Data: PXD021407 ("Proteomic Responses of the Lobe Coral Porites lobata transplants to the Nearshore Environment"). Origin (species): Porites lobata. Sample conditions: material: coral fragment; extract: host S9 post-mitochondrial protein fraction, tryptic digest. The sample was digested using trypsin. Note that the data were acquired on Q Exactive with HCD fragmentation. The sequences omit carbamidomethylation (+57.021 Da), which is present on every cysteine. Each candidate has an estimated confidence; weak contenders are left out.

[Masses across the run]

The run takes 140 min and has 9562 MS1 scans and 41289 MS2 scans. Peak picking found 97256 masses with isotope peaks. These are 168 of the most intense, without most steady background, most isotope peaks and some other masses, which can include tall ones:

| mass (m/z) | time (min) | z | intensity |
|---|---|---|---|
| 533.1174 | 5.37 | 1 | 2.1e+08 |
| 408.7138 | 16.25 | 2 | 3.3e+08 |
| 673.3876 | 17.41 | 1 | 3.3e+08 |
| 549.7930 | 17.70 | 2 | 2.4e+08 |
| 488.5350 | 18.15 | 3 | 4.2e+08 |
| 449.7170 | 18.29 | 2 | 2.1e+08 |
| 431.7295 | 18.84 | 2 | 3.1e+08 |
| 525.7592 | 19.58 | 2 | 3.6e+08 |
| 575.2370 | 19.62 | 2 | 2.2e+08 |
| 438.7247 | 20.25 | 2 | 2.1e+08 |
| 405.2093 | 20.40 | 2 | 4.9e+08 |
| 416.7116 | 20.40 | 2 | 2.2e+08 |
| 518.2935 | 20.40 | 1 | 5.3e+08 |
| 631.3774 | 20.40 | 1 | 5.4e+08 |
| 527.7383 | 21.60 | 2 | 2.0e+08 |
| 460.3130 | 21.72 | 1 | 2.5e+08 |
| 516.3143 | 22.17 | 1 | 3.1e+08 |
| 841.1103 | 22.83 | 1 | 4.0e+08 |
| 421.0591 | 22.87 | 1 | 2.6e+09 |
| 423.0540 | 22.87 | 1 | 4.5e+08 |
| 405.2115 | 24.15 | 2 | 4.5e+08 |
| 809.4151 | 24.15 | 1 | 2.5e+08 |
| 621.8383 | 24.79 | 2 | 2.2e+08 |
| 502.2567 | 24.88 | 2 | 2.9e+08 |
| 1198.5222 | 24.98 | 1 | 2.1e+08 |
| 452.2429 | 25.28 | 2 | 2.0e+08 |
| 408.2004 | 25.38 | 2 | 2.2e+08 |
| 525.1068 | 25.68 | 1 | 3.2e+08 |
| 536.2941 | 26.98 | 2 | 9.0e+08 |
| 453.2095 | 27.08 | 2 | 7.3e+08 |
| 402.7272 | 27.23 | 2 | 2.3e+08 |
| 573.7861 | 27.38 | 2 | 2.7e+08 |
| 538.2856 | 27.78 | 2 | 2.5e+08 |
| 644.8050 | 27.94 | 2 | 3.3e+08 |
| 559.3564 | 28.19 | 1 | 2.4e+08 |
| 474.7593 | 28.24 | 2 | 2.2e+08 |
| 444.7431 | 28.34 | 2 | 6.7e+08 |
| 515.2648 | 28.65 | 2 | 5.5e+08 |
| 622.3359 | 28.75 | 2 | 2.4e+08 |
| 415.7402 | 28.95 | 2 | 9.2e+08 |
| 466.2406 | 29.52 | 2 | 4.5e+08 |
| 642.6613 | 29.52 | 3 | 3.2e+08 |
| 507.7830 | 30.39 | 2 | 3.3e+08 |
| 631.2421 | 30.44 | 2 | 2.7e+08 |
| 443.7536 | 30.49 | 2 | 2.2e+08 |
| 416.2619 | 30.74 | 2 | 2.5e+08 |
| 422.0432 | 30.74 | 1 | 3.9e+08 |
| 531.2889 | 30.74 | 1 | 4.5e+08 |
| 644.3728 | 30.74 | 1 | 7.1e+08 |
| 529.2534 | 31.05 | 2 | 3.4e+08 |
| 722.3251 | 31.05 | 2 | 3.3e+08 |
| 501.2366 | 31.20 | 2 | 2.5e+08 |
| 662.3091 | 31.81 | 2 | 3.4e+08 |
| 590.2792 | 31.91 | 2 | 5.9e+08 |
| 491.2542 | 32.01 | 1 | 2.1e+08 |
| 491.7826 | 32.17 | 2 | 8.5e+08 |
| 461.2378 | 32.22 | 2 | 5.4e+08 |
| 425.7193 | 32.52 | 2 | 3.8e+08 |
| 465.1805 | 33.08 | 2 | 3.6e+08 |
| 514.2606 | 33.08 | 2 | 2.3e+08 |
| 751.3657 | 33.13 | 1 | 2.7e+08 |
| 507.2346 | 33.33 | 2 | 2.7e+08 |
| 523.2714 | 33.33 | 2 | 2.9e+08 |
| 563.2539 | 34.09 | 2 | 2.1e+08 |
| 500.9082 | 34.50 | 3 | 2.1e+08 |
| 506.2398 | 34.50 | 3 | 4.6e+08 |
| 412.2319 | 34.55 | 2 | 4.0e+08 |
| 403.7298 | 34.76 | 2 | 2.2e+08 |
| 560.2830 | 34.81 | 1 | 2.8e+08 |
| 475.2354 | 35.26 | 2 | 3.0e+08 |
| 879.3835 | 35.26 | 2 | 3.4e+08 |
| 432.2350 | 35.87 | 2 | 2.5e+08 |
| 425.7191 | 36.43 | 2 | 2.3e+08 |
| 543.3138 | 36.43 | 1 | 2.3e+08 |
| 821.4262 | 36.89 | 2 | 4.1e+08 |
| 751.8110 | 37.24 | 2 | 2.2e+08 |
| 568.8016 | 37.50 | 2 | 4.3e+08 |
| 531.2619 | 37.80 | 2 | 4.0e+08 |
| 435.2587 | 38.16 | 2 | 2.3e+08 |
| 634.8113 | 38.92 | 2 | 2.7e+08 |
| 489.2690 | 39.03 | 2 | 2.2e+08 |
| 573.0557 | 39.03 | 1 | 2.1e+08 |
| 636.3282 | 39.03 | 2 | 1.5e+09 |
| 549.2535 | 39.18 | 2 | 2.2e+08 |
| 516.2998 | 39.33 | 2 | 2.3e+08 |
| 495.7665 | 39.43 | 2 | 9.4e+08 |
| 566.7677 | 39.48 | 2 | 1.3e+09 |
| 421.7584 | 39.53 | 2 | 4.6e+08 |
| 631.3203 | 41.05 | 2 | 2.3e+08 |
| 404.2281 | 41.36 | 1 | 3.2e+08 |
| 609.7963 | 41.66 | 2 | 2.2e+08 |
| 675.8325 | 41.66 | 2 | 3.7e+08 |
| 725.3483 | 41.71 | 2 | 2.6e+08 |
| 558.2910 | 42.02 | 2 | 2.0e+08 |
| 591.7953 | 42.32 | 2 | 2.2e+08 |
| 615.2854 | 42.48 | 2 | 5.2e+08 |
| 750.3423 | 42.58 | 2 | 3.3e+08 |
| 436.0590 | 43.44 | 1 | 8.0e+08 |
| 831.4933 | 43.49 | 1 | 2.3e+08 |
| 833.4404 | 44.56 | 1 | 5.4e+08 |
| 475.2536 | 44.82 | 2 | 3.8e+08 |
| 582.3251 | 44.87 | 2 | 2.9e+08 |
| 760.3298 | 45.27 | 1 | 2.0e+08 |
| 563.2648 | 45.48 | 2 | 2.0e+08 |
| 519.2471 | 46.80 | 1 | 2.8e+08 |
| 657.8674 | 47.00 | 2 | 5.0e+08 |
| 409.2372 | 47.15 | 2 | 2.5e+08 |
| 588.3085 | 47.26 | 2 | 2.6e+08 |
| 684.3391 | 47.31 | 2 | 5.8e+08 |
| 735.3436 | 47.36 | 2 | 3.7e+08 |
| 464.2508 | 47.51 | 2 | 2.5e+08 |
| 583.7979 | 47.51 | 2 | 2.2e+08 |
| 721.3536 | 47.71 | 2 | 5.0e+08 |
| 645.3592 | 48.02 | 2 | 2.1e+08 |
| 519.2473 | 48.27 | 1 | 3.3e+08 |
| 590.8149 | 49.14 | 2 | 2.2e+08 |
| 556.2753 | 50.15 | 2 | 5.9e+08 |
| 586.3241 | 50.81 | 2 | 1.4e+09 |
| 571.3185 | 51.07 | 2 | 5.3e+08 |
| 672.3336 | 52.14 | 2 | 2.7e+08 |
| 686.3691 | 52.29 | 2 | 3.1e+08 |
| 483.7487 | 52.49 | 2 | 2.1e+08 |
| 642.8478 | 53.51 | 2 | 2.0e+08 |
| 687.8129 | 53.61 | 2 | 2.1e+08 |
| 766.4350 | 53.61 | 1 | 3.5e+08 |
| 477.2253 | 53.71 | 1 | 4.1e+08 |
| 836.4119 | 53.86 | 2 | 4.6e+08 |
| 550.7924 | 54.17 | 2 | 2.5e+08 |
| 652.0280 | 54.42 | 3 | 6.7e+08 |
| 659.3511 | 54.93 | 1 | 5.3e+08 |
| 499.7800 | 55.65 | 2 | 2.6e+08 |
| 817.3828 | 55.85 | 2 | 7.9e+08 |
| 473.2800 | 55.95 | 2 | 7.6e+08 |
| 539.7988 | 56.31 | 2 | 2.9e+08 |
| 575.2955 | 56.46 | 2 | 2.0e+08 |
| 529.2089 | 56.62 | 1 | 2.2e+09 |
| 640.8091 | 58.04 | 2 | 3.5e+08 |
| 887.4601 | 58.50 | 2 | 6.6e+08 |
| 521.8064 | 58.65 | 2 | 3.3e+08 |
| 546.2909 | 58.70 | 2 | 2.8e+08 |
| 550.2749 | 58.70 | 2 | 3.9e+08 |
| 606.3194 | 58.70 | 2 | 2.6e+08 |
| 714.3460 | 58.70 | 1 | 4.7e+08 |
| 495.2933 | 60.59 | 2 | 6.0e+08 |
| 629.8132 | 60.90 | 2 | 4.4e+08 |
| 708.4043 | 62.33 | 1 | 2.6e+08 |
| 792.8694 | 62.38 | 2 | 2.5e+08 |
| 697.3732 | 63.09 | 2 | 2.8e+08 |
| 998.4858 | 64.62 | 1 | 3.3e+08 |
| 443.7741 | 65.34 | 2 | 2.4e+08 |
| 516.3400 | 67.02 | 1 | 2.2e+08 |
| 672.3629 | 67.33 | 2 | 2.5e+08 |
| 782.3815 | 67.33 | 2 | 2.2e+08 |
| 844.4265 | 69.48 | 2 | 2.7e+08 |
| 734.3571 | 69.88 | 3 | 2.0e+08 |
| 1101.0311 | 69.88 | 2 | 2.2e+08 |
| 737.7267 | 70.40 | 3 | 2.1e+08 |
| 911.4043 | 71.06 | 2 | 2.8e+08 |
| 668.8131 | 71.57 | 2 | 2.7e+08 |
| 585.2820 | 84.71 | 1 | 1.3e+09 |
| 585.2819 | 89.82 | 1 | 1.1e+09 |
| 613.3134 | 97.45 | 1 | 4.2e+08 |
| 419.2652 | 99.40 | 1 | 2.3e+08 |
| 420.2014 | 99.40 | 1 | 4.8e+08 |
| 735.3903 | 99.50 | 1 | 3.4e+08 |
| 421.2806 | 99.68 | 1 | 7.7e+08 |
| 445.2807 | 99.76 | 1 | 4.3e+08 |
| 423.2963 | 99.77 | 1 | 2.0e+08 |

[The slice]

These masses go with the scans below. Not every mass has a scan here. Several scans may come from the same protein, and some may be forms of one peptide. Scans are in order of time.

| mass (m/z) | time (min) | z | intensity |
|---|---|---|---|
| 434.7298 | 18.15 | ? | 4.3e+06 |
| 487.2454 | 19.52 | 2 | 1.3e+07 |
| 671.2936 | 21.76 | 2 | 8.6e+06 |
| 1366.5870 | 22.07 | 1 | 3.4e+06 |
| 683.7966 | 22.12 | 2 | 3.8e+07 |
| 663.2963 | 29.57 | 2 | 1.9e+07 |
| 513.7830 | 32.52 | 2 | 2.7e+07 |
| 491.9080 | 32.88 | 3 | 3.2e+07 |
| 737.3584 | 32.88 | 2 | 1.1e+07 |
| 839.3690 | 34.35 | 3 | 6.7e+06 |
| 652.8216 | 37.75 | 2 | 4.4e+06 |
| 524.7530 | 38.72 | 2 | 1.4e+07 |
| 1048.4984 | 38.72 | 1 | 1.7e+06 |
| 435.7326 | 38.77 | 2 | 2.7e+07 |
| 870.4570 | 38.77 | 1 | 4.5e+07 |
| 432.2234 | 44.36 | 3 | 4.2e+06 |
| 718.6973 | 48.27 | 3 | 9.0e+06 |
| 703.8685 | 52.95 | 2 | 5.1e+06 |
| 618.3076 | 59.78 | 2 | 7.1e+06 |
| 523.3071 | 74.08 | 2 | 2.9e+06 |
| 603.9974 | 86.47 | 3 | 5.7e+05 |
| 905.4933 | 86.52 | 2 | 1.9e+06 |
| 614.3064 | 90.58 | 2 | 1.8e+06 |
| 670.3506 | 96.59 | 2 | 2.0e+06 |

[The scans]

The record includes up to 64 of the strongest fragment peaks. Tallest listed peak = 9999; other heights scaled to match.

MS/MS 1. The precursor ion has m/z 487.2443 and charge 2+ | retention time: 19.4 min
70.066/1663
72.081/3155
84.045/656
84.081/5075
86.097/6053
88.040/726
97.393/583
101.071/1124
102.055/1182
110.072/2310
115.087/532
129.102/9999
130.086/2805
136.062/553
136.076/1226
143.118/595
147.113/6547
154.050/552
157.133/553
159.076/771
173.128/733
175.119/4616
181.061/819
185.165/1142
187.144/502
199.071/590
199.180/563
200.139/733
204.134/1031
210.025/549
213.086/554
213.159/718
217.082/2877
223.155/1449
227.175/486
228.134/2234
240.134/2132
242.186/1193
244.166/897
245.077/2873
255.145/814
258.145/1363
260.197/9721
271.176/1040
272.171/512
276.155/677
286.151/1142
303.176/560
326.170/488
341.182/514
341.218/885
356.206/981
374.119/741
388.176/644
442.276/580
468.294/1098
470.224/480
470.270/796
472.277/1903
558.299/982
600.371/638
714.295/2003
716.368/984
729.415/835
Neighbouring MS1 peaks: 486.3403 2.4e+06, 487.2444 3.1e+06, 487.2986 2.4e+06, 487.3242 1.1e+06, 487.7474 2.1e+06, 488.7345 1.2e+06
Assignment: DEEKPDLK [0.75]
Assignments:
129.10,y1-H2O
260.20,y2
147.11,y1
86.10,imm. L/I
84.08,imm. K-NH3
217.08,a2
245.08,b2
130.09,y1-NH3
714.30,b6
472.28,y4
70.07,imm. P
242.19,y2-H2O
102.06,imm. E
356.21,y6-H2O++
729.42,y6
374.12,b3
88.04,a1
84.05,imm. E-H2O
600.37,y5
341.18,internal KPD
326.17,internal PDL
470.22,internal EKPD

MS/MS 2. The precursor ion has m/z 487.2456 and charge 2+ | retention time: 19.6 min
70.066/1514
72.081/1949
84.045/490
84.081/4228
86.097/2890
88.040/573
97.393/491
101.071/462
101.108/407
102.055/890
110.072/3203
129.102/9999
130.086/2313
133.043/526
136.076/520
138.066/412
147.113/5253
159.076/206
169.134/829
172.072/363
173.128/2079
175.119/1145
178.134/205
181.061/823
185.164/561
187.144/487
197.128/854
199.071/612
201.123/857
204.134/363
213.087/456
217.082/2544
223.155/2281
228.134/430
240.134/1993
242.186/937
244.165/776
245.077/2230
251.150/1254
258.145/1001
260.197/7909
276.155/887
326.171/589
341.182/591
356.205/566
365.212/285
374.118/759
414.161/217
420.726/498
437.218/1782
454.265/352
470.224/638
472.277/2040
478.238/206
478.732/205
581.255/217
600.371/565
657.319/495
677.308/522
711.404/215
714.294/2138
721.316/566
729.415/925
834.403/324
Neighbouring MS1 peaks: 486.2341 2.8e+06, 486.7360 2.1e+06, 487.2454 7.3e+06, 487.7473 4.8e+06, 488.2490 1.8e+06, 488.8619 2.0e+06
Assignment: DEEKPDLK [0.80]
Assignments:
129.10,y1-H2O
260.20,y2
147.11,y1
84.08,imm. K-NH3
86.10,imm. L/I
217.08,a2
130.09,y1-NH3
245.08,b2
714.29,b6
472.28,y4
240.13,internal EK-H2O
70.07,imm. P
258.15,internal EK
242.19,y2-H2O
729.42,y6
102.06,imm. E
374.12,b3
470.22,internal EKPD
341.18,internal KPD
326.17,internal PDL
88.04,a1
356.21,y6-H2O++
600.37,y5
420.73,y7-H2O++
84.05,imm. E-H2O
213.09,internal PD
101.11,imm. K
454.27,y4-H2O
365.21,y6++
581.26,b5-H2O
711.40,y6-H2O
478.24,parent-H2O++
478.73,parent-NH3++

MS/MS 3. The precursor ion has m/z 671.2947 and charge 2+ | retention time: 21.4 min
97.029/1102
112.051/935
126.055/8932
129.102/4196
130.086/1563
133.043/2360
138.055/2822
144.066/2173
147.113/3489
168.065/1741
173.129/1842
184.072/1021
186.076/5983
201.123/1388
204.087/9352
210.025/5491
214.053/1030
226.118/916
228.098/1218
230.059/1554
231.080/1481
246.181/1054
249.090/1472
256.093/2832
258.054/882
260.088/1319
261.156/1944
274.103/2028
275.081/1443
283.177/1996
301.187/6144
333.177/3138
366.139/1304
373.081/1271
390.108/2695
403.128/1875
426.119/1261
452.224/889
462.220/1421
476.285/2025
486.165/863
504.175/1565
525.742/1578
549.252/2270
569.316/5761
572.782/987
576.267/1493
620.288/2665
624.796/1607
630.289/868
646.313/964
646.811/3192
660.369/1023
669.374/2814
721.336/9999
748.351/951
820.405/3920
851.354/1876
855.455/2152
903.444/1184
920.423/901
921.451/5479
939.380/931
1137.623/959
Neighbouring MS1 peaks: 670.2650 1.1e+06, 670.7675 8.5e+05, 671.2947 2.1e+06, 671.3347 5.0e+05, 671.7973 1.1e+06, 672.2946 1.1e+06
Assignment: DGTM(ox)TVTASEGEK [0.99]
Assignments:
721.34,y7
921.45,y9
129.10,y1-H2O
820.41,y8
147.11,y1
333.18,y3
256.09,b3-H2O
620.29,y6
549.25,y5
274.10,b3
403.13,b4-H2O
525.74,y10-H2O++
504.18,b5-H2O
130.09,y1-NH3
576.27,y11-H2O++
462.22,y4
903.44,y9-H2O
452.22,y9-H2O++

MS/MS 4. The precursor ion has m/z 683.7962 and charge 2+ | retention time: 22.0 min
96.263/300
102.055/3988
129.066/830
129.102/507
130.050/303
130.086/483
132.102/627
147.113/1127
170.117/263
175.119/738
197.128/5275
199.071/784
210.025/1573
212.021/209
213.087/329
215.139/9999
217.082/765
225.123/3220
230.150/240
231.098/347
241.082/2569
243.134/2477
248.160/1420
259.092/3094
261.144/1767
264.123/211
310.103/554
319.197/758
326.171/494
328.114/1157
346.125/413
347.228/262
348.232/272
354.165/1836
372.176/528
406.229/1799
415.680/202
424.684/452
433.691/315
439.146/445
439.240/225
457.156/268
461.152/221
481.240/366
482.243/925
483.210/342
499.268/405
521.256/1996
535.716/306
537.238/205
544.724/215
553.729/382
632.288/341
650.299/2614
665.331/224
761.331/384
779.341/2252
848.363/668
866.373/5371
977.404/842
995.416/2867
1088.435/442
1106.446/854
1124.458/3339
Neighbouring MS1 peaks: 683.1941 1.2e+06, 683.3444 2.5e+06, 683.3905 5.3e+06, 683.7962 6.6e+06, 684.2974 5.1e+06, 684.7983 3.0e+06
Assignment: EIEESEEDSATK [0.99]
Assignments:
215.14,a2
866.37,y8
102.06,a1
1124.46,y10
225.12,b2-H2O
259.09,internal EE
995.42,y9
650.30,y6
241.08,internal EE-H2O
243.13,b2
779.34,y7
521.26,y5
354.17,b3-H2O
406.23,y4
248.16,y2
328.11,internal EES-H2O
147.11,y1
1106.45,y10-H2O
977.40,y9-H2O
199.07,internal ES-H2O
217.08,internal ES
319.20,y3
848.36,y8-H2O
372.18,b3
129.10,y1-H2O
130.09,y1-NH3
424.68,y8-H2O++
346.13,internal EES
761.33,y7-H2O
553.73,y10-H2O++
231.10,internal EE-CO
483.21,b4-H2O
632.29,y6-H2O
433.69,y8++
230.15,y2-H2O
461.15,internal SEED

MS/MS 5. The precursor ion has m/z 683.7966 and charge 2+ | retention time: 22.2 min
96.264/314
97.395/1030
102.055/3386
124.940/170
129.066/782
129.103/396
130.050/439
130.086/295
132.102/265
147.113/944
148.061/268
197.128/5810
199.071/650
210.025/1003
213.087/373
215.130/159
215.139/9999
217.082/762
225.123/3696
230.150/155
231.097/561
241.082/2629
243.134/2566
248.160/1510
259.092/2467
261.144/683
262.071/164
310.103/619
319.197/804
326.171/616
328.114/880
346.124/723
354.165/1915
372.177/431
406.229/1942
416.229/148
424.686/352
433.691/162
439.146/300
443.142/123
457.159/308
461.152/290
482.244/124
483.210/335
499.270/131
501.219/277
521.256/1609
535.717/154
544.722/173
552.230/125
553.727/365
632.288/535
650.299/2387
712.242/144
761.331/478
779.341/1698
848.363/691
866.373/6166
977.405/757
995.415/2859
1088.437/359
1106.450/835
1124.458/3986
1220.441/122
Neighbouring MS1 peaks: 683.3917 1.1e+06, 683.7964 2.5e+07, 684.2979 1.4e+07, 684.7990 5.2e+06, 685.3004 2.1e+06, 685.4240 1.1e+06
The same precursor as scan 4 and at about the same time. The peaks in common include that scan's y4, y5, y6, y7, y8, y8++, y9 and y10.
Assignment: EIEESEEDSATK [0.99]
Assignments:
215.14,a2
866.37,y8
1124.46,y10
225.12,b2-H2O
102.06,a1
995.42,y9
241.08,internal EE-H2O
243.13,b2
259.09,internal EE
650.30,y6
406.23,y4
354.17,b3-H2O
779.34,y7
521.26,y5
248.16,y2
147.11,y1
328.11,internal EES-H2O
1106.45,y10-H2O
319.20,y3
217.08,internal ES
977.41,y9-H2O
346.12,internal EES
848.36,y8-H2O
199.07,internal ES-H2O
231.10,internal EE-CO
632.29,y6-H2O
761.33,y7-H2O
372.18,b3
129.10,y1-H2O
553.73,y10-H2O++
424.69,y8-H2O++
483.21,b4-H2O
130.09,y1-NH3
461.15,internal SEED
501.22,b4
433.69,y8++
230.15,y2-H2O

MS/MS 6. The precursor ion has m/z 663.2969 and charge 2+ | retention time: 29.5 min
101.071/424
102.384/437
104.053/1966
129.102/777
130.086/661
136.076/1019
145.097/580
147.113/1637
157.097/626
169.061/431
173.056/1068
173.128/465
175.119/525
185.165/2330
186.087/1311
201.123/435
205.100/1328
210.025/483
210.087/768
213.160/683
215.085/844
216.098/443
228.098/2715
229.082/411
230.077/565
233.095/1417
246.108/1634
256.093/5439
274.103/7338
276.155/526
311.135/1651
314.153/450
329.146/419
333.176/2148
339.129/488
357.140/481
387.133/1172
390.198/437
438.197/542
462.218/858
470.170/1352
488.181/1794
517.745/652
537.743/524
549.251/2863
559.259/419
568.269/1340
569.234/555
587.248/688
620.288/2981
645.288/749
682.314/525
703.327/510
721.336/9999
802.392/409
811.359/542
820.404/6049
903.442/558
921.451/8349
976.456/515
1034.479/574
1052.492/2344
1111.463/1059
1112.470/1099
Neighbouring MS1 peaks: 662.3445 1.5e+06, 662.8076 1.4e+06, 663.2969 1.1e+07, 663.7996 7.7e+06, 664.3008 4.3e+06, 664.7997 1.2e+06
Relative to scan 3, the neutral mass is about 16.00 Da lighter. Recurring here: scan 3's y1, y3, y4, y5, y6, y7, y8 and y9.
Assignment: DGTMTVTASEGEK [0.99]
Assignments:
721.34,y7
921.45,y9
274.10,b3
820.40,y8
256.09,b3-H2O
620.29,y6
549.25,y5
1052.49,y10
333.18,y3
104.05,imm. M
488.18,b5-H2O
147.11,y1
246.11,a3
233.10,internal TM
568.27,y11-H2O++
205.10,internal TM-CO
387.13,b4-H2O
173.06,b2
462.22,y4
215.09,internal TM-H2O
129.10,y1-H2O
587.25,b6-H2O
130.09,y1-NH3
517.75,y10-H2O++
1034.48,y10-H2O
903.44,y9-H2O
276.16,y2
703.33,y7-H2O
173.13,internal TV-CO
201.12,internal TV
802.39,y8-H2O

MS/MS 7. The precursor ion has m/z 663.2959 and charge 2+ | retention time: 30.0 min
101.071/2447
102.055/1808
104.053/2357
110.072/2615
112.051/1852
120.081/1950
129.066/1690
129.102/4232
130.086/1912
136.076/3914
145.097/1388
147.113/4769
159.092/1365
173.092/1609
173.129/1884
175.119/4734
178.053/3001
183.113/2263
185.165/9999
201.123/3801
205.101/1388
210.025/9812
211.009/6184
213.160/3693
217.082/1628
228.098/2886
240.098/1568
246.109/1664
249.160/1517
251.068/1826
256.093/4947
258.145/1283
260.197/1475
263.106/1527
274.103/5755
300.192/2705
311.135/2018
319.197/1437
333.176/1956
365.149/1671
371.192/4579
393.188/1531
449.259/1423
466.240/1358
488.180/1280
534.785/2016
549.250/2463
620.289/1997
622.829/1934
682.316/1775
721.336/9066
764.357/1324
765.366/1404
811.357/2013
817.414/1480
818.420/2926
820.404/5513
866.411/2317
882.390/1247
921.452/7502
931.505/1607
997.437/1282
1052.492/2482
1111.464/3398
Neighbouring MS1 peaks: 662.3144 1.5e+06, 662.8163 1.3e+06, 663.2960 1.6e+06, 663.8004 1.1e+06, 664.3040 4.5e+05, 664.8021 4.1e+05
The same precursor as scan 6 and at about the same time. Recurring here: that scan's y1, y3, y5, y6, y7, y8, y9 and y10.
Assignment: DGTMTVTASEGEK [0.99]
Assignments:
721.34,y7
921.45,y9
274.10,b3
820.40,y8
256.09,b3-H2O
147.11,y1
129.10,y1-H2O
1052.49,y10
549.25,y5
104.05,imm. M
620.29,y6
333.18,y3
130.09,y1-NH3
102.06,imm. E
246.11,a3
258.15,y2-H2O
488.18,b5-H2O

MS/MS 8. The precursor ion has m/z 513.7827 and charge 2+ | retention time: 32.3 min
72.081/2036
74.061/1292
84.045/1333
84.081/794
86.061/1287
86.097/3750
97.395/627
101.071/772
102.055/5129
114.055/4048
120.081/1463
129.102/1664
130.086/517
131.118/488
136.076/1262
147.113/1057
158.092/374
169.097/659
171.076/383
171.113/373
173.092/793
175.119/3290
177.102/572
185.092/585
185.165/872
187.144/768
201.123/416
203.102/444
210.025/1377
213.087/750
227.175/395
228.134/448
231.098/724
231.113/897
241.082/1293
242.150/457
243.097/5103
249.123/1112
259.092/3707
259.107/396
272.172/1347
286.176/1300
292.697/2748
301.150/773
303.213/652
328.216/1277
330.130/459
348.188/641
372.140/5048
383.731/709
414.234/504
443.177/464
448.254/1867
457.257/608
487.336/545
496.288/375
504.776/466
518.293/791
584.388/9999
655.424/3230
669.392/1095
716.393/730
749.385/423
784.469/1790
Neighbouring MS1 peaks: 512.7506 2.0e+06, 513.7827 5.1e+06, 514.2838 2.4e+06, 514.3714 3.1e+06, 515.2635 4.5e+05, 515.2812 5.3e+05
Assignment: (ac)-AEEAPALKR [0.99]
Assignments:
584.39,y5
102.06,imm. E
243.10,b2
372.14,b3
114.06,b1
86.10,imm. L/I
259.09,internal EE
175.12,y1
655.42,y6
292.70,y5++
448.25,y8-H2O++
784.47,y7
84.05,imm. E-H2O
241.08,internal EE-H2O
86.06,a1
328.22,y6++
84.08,imm. K-NH3
231.10,internal EE-CO
383.73,y7-H2O++
169.10,internal AP
303.21,y2
457.26,y8++
487.34,y4
504.78,parent-H2O++
443.18,b4
330.13,internal EEA
158.09,y1-NH3

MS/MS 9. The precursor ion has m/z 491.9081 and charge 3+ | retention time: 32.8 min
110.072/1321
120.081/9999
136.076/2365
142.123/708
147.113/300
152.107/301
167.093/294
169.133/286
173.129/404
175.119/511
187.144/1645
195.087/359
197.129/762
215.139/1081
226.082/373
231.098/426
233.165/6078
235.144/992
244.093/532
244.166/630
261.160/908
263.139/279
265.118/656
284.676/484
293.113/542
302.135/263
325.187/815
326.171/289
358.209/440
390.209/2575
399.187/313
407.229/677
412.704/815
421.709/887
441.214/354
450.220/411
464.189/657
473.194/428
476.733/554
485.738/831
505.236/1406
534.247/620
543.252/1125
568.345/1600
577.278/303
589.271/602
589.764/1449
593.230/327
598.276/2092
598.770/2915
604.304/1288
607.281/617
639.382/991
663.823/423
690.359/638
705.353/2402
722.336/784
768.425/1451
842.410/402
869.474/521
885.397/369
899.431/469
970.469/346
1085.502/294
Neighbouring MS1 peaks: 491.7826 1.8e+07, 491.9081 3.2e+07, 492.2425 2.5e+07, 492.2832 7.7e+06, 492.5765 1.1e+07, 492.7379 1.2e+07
Assignment: FLQDAGHTVDGGTR [0.99]
Assignments:
120.08,imm. F
233.17,a2
598.77,y12-NH3++
390.21,y4
705.35,y7
598.28,y12-H2O++
505.24,y5
110.07,imm. H
604.30,y6
543.25,y11++
261.16,b2
421.71,y8++
485.74,y10++
412.70,y8-H2O++
534.25,b10-NH3++
607.28,y12++
476.73,b9-NH3++
244.09,internal QD
175.12,y1
899.43,y9
663.82,y13++
450.22,y9++
842.41,y8
195.09,internal GH
441.21,y9-H2O++
970.47,y10
167.09,internal GH-CO
1085.50,y11

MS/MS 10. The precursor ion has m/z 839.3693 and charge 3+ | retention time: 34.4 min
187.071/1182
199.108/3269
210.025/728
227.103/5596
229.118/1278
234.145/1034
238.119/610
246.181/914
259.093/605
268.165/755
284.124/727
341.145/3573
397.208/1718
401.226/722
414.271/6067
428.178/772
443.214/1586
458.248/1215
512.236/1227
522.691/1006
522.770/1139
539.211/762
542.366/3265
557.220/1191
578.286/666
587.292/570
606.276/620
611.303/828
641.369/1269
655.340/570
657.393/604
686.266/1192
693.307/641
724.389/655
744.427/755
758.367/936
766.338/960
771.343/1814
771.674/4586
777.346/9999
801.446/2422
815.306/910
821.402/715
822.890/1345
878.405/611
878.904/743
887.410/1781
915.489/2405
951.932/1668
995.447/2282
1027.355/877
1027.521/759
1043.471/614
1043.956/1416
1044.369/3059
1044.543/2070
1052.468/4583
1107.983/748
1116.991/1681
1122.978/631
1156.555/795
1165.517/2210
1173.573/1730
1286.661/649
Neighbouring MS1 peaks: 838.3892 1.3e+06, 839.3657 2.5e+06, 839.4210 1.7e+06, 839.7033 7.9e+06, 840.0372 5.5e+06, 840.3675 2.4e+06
Assignment: DAPENSEEENDLEENGSDKPAVK [0.99]
Assignments:
777.35,y21+++
414.27,y4
227.10,internal PE
1052.47,y19++
341.15,internal PEN
199.11,internal PE-CO
542.37,y5
801.45,y8
915.49,y9
995.45,y18++
1165.52,y21++
887.41,y16++
1173.57,y11
1116.99,y20++
951.93,y17++
1043.96,y19-NH3++
822.89,y15++
229.12,internal DL
458.25,y9++
686.27,internal PENSEE
557.22,internal PENSE
187.07,b2
522.77,y10++
758.37,y14++
246.18,y2
1156.56,y11-NH3
428.18,internal PENS
268.17,internal PAV
744.43,y7
1107.98,y20-H2O++
878.90,y16-NH3++
284.12,b3
401.23,y8++
578.29,y11-H2O++
1286.66,y12
1043.47,y19-H2O++
878.41,y16-H2O++
259.09,internal EE
657.39,y6
587.29,y11++

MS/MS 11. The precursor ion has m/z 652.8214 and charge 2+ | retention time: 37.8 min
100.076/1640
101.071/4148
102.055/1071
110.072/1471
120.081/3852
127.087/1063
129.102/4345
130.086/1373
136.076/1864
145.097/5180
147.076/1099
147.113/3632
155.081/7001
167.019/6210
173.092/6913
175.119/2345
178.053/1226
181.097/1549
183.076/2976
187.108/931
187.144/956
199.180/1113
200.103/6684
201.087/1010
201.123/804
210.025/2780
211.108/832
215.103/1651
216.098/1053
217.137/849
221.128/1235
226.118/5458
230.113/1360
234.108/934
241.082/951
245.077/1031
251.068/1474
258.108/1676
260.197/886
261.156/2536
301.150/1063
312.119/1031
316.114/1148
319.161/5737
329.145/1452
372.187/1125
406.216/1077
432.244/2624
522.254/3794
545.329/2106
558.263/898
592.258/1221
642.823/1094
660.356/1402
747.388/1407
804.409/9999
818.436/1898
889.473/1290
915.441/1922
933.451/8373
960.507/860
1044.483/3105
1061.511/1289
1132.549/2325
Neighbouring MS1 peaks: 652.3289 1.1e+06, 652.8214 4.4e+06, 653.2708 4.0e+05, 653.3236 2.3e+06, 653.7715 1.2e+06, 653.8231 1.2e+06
Assignment: ATAQEGSDLLGDK [0.99]
Assignments:
804.41,y8
933.45,y9
155.08,b2-H2O
173.09,b2
200.10,internal AQ
319.16,y3
226.12,b3-H2O
145.10,a2
129.10,y1-H2O
101.07,imm. Q
522.25,y10-H2O++
147.11,y1
1044.48,y10-NH3
432.24,y4
1132.55,y11
545.33,y5
915.44,y9-H2O
258.11,internal QE
329.15,internal AQE
747.39,y7
660.36,y6
130.09,y1-NH3
230.11,internal QE-CO
1061.51,y10
372.19,b4
102.06,imm. E
301.15,y3-H2O

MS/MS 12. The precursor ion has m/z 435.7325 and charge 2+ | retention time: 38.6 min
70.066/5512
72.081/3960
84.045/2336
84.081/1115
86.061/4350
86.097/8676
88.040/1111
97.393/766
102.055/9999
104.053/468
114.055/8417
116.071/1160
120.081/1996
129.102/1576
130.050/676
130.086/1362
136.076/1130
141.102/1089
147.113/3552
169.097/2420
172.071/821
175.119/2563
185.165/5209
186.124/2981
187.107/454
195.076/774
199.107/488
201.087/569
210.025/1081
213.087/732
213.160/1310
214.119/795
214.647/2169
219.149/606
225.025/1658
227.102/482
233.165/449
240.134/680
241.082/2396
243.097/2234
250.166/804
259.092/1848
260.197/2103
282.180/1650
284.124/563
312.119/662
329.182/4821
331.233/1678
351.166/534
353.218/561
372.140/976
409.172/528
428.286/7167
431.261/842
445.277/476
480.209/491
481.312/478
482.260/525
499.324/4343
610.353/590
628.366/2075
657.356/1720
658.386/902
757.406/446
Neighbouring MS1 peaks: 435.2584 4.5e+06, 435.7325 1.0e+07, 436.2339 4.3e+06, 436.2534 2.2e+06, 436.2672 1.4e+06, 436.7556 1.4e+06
Relative to scan 8, this peptide measures about 156.10 Da lighter. Recurring here: that scan's b1, b2 and b3. Moved by the same mass, divided by the ion's charge: that scan's y2 to 147.11 (y1 here), y4 to 331.23 (y3 here), y5 to 428.29 (y4 here), y5++ to 214.65 (y4++ here), y6 to 499.32 (y5 here).
Assignment: (ac)-AEEAPALK [0.99]
Assignments:
102.06,imm. E
86.10,imm. L/I
114.06,b1
428.29,y4
70.07,imm. P
86.06,a1
499.32,y5
147.11,y1
169.10,internal AP
241.08,internal EE-H2O
84.05,imm. E-H2O
243.10,b2
214.65,y4++
260.20,y2
628.37,y6
259.09,internal EE
331.23,y3
282.18,internal PAL
129.10,y1-H2O
130.09,y1-NH3
84.08,imm. K-NH3
141.10,internal AP-CO
372.14,b3
250.17,y5++
240.13,internal APA
610.35,y6-H2O
201.09,internal EA
353.22,internal APAL
757.41,y7

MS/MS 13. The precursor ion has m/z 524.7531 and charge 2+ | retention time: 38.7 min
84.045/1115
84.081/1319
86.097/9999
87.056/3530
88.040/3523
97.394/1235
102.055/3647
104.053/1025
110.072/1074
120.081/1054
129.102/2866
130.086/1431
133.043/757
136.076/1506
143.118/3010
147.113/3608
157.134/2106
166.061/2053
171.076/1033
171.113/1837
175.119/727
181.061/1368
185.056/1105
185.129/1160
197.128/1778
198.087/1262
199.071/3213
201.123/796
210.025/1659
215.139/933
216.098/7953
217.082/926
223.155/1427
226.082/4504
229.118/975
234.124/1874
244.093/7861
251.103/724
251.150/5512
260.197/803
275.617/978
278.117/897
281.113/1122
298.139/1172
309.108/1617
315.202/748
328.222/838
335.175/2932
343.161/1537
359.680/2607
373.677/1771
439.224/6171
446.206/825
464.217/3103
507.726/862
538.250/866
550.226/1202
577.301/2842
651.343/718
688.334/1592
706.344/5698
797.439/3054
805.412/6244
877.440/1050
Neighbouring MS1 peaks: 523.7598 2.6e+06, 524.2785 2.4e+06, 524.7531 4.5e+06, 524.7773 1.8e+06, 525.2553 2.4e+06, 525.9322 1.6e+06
Assignment: NEVEIEGMK [0.99]
Assignments:
86.10,imm. L/I
216.10,a2
244.09,b2
805.41,y7
706.34,y6
226.08,b2-H2O
102.06,imm. E
147.11,y1
87.06,a1
464.22,y4
335.18,y3
129.10,y1-H2O
577.30,y5
688.33,y6-H2O
343.16,b3
130.09,y1-NH3
84.08,imm. K-NH3
84.05,imm. E-H2O
104.05,imm. M
229.12,internal EV
446.21,y4-H2O
201.12,internal EV-CO

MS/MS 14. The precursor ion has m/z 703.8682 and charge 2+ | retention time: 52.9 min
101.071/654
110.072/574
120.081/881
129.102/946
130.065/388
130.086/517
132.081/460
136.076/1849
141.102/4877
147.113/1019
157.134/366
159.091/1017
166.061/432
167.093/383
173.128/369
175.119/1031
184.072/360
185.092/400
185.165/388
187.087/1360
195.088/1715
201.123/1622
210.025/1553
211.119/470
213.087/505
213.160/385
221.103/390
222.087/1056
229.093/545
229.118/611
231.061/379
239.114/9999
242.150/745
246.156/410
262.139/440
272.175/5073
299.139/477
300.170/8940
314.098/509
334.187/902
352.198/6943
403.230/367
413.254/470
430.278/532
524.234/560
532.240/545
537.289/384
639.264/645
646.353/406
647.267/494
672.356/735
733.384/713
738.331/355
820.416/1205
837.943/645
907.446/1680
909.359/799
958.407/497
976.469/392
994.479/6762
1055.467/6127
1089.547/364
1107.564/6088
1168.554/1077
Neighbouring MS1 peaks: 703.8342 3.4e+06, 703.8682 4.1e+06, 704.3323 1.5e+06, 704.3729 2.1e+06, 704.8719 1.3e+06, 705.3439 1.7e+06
Assignment: IWISSSSSEALAR [0.99]
Assignments:
300.17,b2
994.48,y10
1107.56,y11
272.18,a2
907.45,y9
820.42,y8
175.12,y1
159.09,imm. W
733.38,y7
430.28,y4
413.25,b3
246.16,y2
646.35,y6
976.47,y10-H2O
1089.55,y11-H2O

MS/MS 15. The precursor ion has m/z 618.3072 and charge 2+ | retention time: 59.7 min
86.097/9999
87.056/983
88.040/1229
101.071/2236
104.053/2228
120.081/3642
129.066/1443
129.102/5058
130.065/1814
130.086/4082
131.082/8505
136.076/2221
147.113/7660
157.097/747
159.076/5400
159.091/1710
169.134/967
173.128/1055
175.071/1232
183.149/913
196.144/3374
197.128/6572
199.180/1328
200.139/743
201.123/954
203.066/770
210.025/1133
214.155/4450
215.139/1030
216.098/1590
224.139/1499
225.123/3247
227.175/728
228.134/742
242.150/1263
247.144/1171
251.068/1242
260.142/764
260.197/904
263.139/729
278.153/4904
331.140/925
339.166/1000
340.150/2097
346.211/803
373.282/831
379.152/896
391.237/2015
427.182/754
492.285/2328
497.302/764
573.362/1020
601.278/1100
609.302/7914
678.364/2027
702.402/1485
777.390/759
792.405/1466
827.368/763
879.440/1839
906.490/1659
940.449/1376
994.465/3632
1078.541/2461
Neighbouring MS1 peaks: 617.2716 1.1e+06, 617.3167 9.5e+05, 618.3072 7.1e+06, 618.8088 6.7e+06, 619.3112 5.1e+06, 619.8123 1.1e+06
Assignment: QLDSNWTLMK [0.99]
Assignments:
86.10,imm. L/I
609.30,parent-H2O++
147.11,y1
197.13,internal TL-H2O
129.10,y1-H2O
278.15,y2
214.16,a2
130.09,y1-NH3
994.47,y8
225.12,b2-NH3
492.29,y4
101.07,a1
104.05,imm. M
340.15,b3-NH3
678.36,y5
391.24,y3
879.44,y7
159.09,imm. W
224.14,b2-H2O
792.41,y6
940.45,b8-H2O
242.15,b2
175.07,internal DS-CO
88.04,imm. D
215.14,internal TL
339.17,b3-H2O
87.06,imm. N
203.07,internal DS
260.14,y2-H2O
827.37,b7-H2O
427.18,b4-NH3

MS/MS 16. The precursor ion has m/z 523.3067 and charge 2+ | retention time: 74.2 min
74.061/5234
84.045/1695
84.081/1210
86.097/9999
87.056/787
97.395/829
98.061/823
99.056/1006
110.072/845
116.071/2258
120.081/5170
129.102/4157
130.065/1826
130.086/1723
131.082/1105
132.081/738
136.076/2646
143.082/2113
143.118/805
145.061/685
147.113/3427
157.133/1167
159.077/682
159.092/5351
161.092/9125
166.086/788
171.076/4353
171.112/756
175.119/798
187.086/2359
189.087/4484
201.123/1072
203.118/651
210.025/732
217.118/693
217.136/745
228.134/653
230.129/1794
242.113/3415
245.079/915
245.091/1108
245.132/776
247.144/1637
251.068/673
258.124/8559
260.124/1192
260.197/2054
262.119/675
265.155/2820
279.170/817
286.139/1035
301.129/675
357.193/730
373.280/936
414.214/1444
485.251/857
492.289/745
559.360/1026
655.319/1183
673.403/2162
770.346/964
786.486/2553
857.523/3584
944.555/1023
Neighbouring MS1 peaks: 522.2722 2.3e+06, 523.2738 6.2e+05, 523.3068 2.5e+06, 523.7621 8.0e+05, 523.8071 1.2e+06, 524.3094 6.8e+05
Assignment: TSALNWLLK [0.99]
Assignments:
86.10,imm. L/I
161.09,a2
159.09,imm. W
74.06,a1
189.09,b2
171.08,b2-H2O
129.10,y1-H2O
857.52,y7
147.11,y1
242.11,b3-H2O
786.49,y6
673.40,y5
260.20,y2
130.09,y1-NH3
414.21,internal LNW
84.08,imm. K-NH3
260.12,b3
655.32,b6-H2O
131.08,internal SA-CO
559.36,y4
944.56,y8
373.28,y3
485.25,internal ALNW
87.06,imm. N
159.08,internal SA
301.13,internal NW
228.13,internal LN

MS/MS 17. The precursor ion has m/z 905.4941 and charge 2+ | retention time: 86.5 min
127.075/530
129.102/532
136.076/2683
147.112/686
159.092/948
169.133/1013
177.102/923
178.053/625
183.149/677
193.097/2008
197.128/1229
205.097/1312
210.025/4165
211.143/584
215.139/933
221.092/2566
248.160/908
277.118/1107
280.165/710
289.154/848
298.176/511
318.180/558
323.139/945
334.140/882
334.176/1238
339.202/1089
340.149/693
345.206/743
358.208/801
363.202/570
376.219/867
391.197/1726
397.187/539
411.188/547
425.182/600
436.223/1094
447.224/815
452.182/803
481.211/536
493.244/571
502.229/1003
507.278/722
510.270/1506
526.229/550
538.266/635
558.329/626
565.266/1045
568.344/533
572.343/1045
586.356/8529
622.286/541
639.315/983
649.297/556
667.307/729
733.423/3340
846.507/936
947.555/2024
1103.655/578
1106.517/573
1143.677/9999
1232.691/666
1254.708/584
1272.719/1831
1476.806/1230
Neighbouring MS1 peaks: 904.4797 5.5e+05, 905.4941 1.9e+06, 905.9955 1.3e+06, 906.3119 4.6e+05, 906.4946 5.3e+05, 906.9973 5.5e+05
Assignment: GYLGFEPVTLFPIQTK [0.99]
Assignments:
1143.68,y10
586.36,y5
733.42,y6
136.08,imm. Y
221.09,b2
947.56,y8
193.10,a2
1272.72,y11
391.20,b4
510.27,a5
205.10,internal GF
334.18,b3
1476.81,y13
197.13,internal PV
277.12,internal FE
339.20,internal PIQ
572.34,y10++
169.13,internal PV-CO
639.32,a6
846.51,y7
215.14,internal TL
177.10,internal GF-CO
248.16,y2
334.14,internal GFE
376.22,y3
447.22,internal LGFE
358.21,y3-H2O
667.31,b6
280.17,internal PVT-H2O
147.11,y1
183.15,internal PI-CO
538.27,b5
558.33,internal PVTLF
211.14,internal PI
1254.71,y11-H2O
363.20,a4
318.18,internal LGF
649.30,b6-H2O
568.34,y5-H2O
129.10,y1-H2O
298.18,internal PVT

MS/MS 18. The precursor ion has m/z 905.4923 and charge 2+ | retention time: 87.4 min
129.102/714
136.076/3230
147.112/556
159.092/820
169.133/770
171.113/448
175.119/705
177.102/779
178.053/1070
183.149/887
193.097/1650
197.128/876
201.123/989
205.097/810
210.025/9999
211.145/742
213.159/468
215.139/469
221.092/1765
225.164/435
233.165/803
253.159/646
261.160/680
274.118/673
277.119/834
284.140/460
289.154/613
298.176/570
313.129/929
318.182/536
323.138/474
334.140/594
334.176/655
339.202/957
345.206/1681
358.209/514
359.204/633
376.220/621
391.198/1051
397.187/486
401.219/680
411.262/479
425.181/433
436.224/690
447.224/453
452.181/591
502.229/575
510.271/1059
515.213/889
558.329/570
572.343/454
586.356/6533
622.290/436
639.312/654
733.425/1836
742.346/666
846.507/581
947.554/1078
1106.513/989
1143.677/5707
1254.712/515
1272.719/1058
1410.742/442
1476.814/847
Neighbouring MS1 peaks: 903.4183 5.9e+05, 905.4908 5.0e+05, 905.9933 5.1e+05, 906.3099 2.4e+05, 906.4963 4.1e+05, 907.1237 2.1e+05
Same precursor as scan 17. The peaks in common include that scan's y5, y6, y7, y8, y10, y10++, y11 and y13.
Assignment: GYLGFEPVTLFPIQTK [0.99]
Assignments:
586.36,y5
1143.68,y10
136.08,imm. Y
733.43,y6
221.09,b2
193.10,a2
947.55,y8
1272.72,y11
391.20,b4
201.12,internal VT
339.20,internal PIQ
183.15,internal PI-CO
197.13,internal PV
1476.81,y13
277.12,internal FE
205.10,internal GF
233.17,internal LF-CO
177.10,internal GF-CO
169.13,internal PV-CO
211.15,internal PI
129.10,y1-H2O
261.16,internal LF
334.18,b3
376.22,y3
334.14,internal GFE
846.51,y7
298.18,internal PVT
558.33,internal PVTLF
147.11,y1
318.18,internal LGF
1254.71,y11-H2O
358.21,y3-H2O
411.26,internal PVTL
215.14,internal TL
572.34,y10++
447.22,internal LGFE
171.11,internal LG

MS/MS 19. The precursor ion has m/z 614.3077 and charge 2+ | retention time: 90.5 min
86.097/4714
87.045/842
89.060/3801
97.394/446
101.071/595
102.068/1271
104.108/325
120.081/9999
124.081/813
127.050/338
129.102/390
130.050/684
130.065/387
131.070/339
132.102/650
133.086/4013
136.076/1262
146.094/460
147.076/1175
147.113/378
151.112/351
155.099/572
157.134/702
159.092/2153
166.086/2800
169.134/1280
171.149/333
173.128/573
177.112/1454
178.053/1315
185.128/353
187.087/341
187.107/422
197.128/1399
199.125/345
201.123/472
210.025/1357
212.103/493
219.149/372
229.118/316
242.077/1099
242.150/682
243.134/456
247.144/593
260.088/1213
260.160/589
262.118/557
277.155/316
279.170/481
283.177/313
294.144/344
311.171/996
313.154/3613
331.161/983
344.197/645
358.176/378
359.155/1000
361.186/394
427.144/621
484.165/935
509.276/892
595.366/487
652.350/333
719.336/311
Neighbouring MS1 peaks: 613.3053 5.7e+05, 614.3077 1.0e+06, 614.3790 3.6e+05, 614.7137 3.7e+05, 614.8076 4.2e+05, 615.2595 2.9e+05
Assignment: GSDVVFNPVFF [0.99]
Assignments:
120.08,imm. F
313.15,y2
166.09,y1
260.09,b3
242.08,b3-H2O
359.16,b4
311.17,internal NPV
331.16,a4
509.28,y4
344.20,internal PVF
361.19,internal VFN
127.05,b2-H2O
719.34,b7

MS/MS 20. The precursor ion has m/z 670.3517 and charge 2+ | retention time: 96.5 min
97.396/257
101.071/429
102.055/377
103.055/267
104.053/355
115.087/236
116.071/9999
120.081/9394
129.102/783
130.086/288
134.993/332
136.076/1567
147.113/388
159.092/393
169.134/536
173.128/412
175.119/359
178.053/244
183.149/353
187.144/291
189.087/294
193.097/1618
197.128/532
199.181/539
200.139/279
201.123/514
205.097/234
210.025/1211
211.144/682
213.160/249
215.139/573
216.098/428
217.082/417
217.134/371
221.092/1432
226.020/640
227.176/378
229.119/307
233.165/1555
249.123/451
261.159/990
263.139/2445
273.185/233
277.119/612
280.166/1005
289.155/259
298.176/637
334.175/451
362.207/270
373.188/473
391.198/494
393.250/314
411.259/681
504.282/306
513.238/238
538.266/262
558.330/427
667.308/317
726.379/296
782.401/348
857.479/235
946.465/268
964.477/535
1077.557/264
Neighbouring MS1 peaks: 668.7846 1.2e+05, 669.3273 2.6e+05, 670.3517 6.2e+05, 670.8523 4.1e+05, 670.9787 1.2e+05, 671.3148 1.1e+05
Against scan 18, the neutral mass is about 470.28 Da lighter. The peaks in common include that scan's b2, b3 and b4. Shifted by that mass: scan 18's y5 to 116.07 (y1 here), y6 to 263.14 (y2 here).
Assignment: GYLGFEPVTLFP [0.99]
Assignments:
116.07,y1
120.08,imm. F
263.14,y2
193.10,a2
136.08,imm. Y
233.17,internal LF-CO
221.09,b2
280.17,internal PVT-H2O
261.16,internal LF
411.26,internal PVTL
298.18,internal PVT
277.12,internal FE
215.14,internal TL
169.13,internal PV-CO
964.48,b9
197.13,internal PV
201.12,internal VT
391.20,b4
373.19,b4-H2O
334.18,b3
249.12,internal FE-CO
558.33,y5-H2O
173.13,internal VT-CO
102.06,imm. E
667.31,b6
187.14,internal TL-CO
362.21,internal TLF
946.47,b9-H2O
1077.56,b10
538.27,b5
205.10,internal GF

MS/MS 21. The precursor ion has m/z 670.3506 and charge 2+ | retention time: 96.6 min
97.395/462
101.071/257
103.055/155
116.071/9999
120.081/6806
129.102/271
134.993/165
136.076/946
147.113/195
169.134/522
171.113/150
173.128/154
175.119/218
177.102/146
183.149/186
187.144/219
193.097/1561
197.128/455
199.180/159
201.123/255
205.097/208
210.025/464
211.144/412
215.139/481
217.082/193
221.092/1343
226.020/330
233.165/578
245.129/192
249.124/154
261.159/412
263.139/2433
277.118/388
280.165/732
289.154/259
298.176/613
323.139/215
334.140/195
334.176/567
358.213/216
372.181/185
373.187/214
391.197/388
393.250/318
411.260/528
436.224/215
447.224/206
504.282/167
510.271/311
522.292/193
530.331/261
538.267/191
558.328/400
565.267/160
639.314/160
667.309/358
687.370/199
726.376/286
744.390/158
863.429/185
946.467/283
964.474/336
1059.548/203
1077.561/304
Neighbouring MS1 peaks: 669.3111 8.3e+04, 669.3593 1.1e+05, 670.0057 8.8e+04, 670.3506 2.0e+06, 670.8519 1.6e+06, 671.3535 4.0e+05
Same precursor as scan 20 and at about the same time. Shared peaks include that scan's b3, b4, b5, b6, b9, b10, y1 and y2.
Assignment: GYLGFEPVTLFP [0.99]
Assignments:
116.07,y1
120.08,imm. F
263.14,y2
193.10,a2
221.09,b2
136.08,imm. Y
280.17,internal PVT-H2O
298.18,internal PVT
233.17,internal LF-CO
334.18,b3
411.26,internal PVTL
169.13,internal PV-CO
215.14,internal TL
197.13,internal PV
261.16,internal LF
558.33,y5-H2O
277.12,internal FE
391.20,b4
667.31,b6
964.47,b9
510.27,a5
1077.56,b10
946.47,b9-H2O
201.12,internal VT
187.14,internal TL-CO
358.21,y3-H2O
373.19,b4-H2O
205.10,internal GF
447.22,internal LGFE
1059.55,b10-H2O
334.14,internal GFE
245.13,y2-H2O
538.27,b5
863.43,b8
639.31,a6
249.12,internal FE-CO
173.13,internal VT-CO
171.11,internal LG
177.10,internal GF-CO

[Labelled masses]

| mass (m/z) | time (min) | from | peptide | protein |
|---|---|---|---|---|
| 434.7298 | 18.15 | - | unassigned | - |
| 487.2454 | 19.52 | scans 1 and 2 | DEEKPDLK (uncertain) | Uncharacterized protein (A0ABN8NQQ1), if the peptide is right |
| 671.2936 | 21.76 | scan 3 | DGTM(ox)TVTASEGEK | Uncharacterized protein (A0ABN8NQQ1) |
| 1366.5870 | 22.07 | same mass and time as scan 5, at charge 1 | EIEESEEDSATK | Uncharacterized protein (A0ABN8NQQ1) |
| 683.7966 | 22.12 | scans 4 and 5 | EIEESEEDSATK | Uncharacterized protein (A0ABN8NQQ1) |
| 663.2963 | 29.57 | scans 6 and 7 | DGTMTVTASEGEK | Uncharacterized protein (A0ABN8NQQ1) |
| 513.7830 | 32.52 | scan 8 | (ac)-AEEAPALKR | Uncharacterized protein (A0ABN8NQQ1) |
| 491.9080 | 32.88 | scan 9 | FLQDAGHTVDGGTR | Uncharacterized protein (A0ABN8NQQ1) |
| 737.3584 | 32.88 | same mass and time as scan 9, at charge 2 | FLQDAGHTVDGGTR | Uncharacterized protein (A0ABN8NQQ1) |
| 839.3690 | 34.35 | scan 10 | DAPENSEEENDLEENGSDKPAVK | Uncharacterized protein (A0ABN8NQQ1) |
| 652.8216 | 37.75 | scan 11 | ATAQEGSDLLGDK | Uncharacterized protein (A0ABN8NQQ1) |
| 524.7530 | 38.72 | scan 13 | NEVEIEGMK | Metallopeptidase M24 family protein (A0ABN8NPJ9) |
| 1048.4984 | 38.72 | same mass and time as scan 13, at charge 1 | NEVEIEGMK | Metallopeptidase M24 family protein (A0ABN8NPJ9) |
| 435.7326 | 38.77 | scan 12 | (ac)-AEEAPALK | Uncharacterized protein (A0ABN8NQQ1) |
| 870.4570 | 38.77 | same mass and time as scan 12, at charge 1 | (ac)-AEEAPALK | Uncharacterized protein (A0ABN8NQQ1) |
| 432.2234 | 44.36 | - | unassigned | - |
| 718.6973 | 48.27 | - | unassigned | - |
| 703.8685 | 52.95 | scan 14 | IWISSSSSEALAR | Metallopeptidase M24 family protein (A0ABN8NPJ9) |
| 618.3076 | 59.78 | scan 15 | QLDSNWTLMK | Metallopeptidase M24 family protein (A0ABN8NPJ9) |
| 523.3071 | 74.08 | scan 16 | TSALNWLLK | Metallopeptidase M24 family protein (A0ABN8NPJ9) |
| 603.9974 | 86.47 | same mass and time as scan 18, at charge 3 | GYLGFEPVTLFPIQTK | Metallopeptidase M24 family protein (A0ABN8NPJ9) |
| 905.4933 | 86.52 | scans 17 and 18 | GYLGFEPVTLFPIQTK | Metallopeptidase M24 family protein (A0ABN8NPJ9) |
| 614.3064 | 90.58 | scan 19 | GSDVVFNPVFF | Metallopeptidase M24 family protein (A0ABN8NPJ9) |
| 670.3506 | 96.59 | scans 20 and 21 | GYLGFEPVTLFP | Metallopeptidase M24 family protein (A0ABN8NPJ9) |

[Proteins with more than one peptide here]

- Scans 3, 4, 5, 6, 7, 8, 9, 10, 11 and 12: 7 peptides of Uncharacterized protein (PLOB_00026846, A0ABN8NQQ1). These scans cover residues 2-10, 43-54, 63-75, 101-123 and 125-151 of its 213 residues. Scans 1 and 2 may belong here too.
- Scans 13, 14, 15, 16, 17, 18, 19, 20 and 21: 7 peptides of Metallopeptidase M24 family protein (PLOB_00025689, A0ABN8NPJ9). These scans cover residues 84-93, 214-224, 286-298, 320-328, 553-568 and 604-612 of its 618 residues.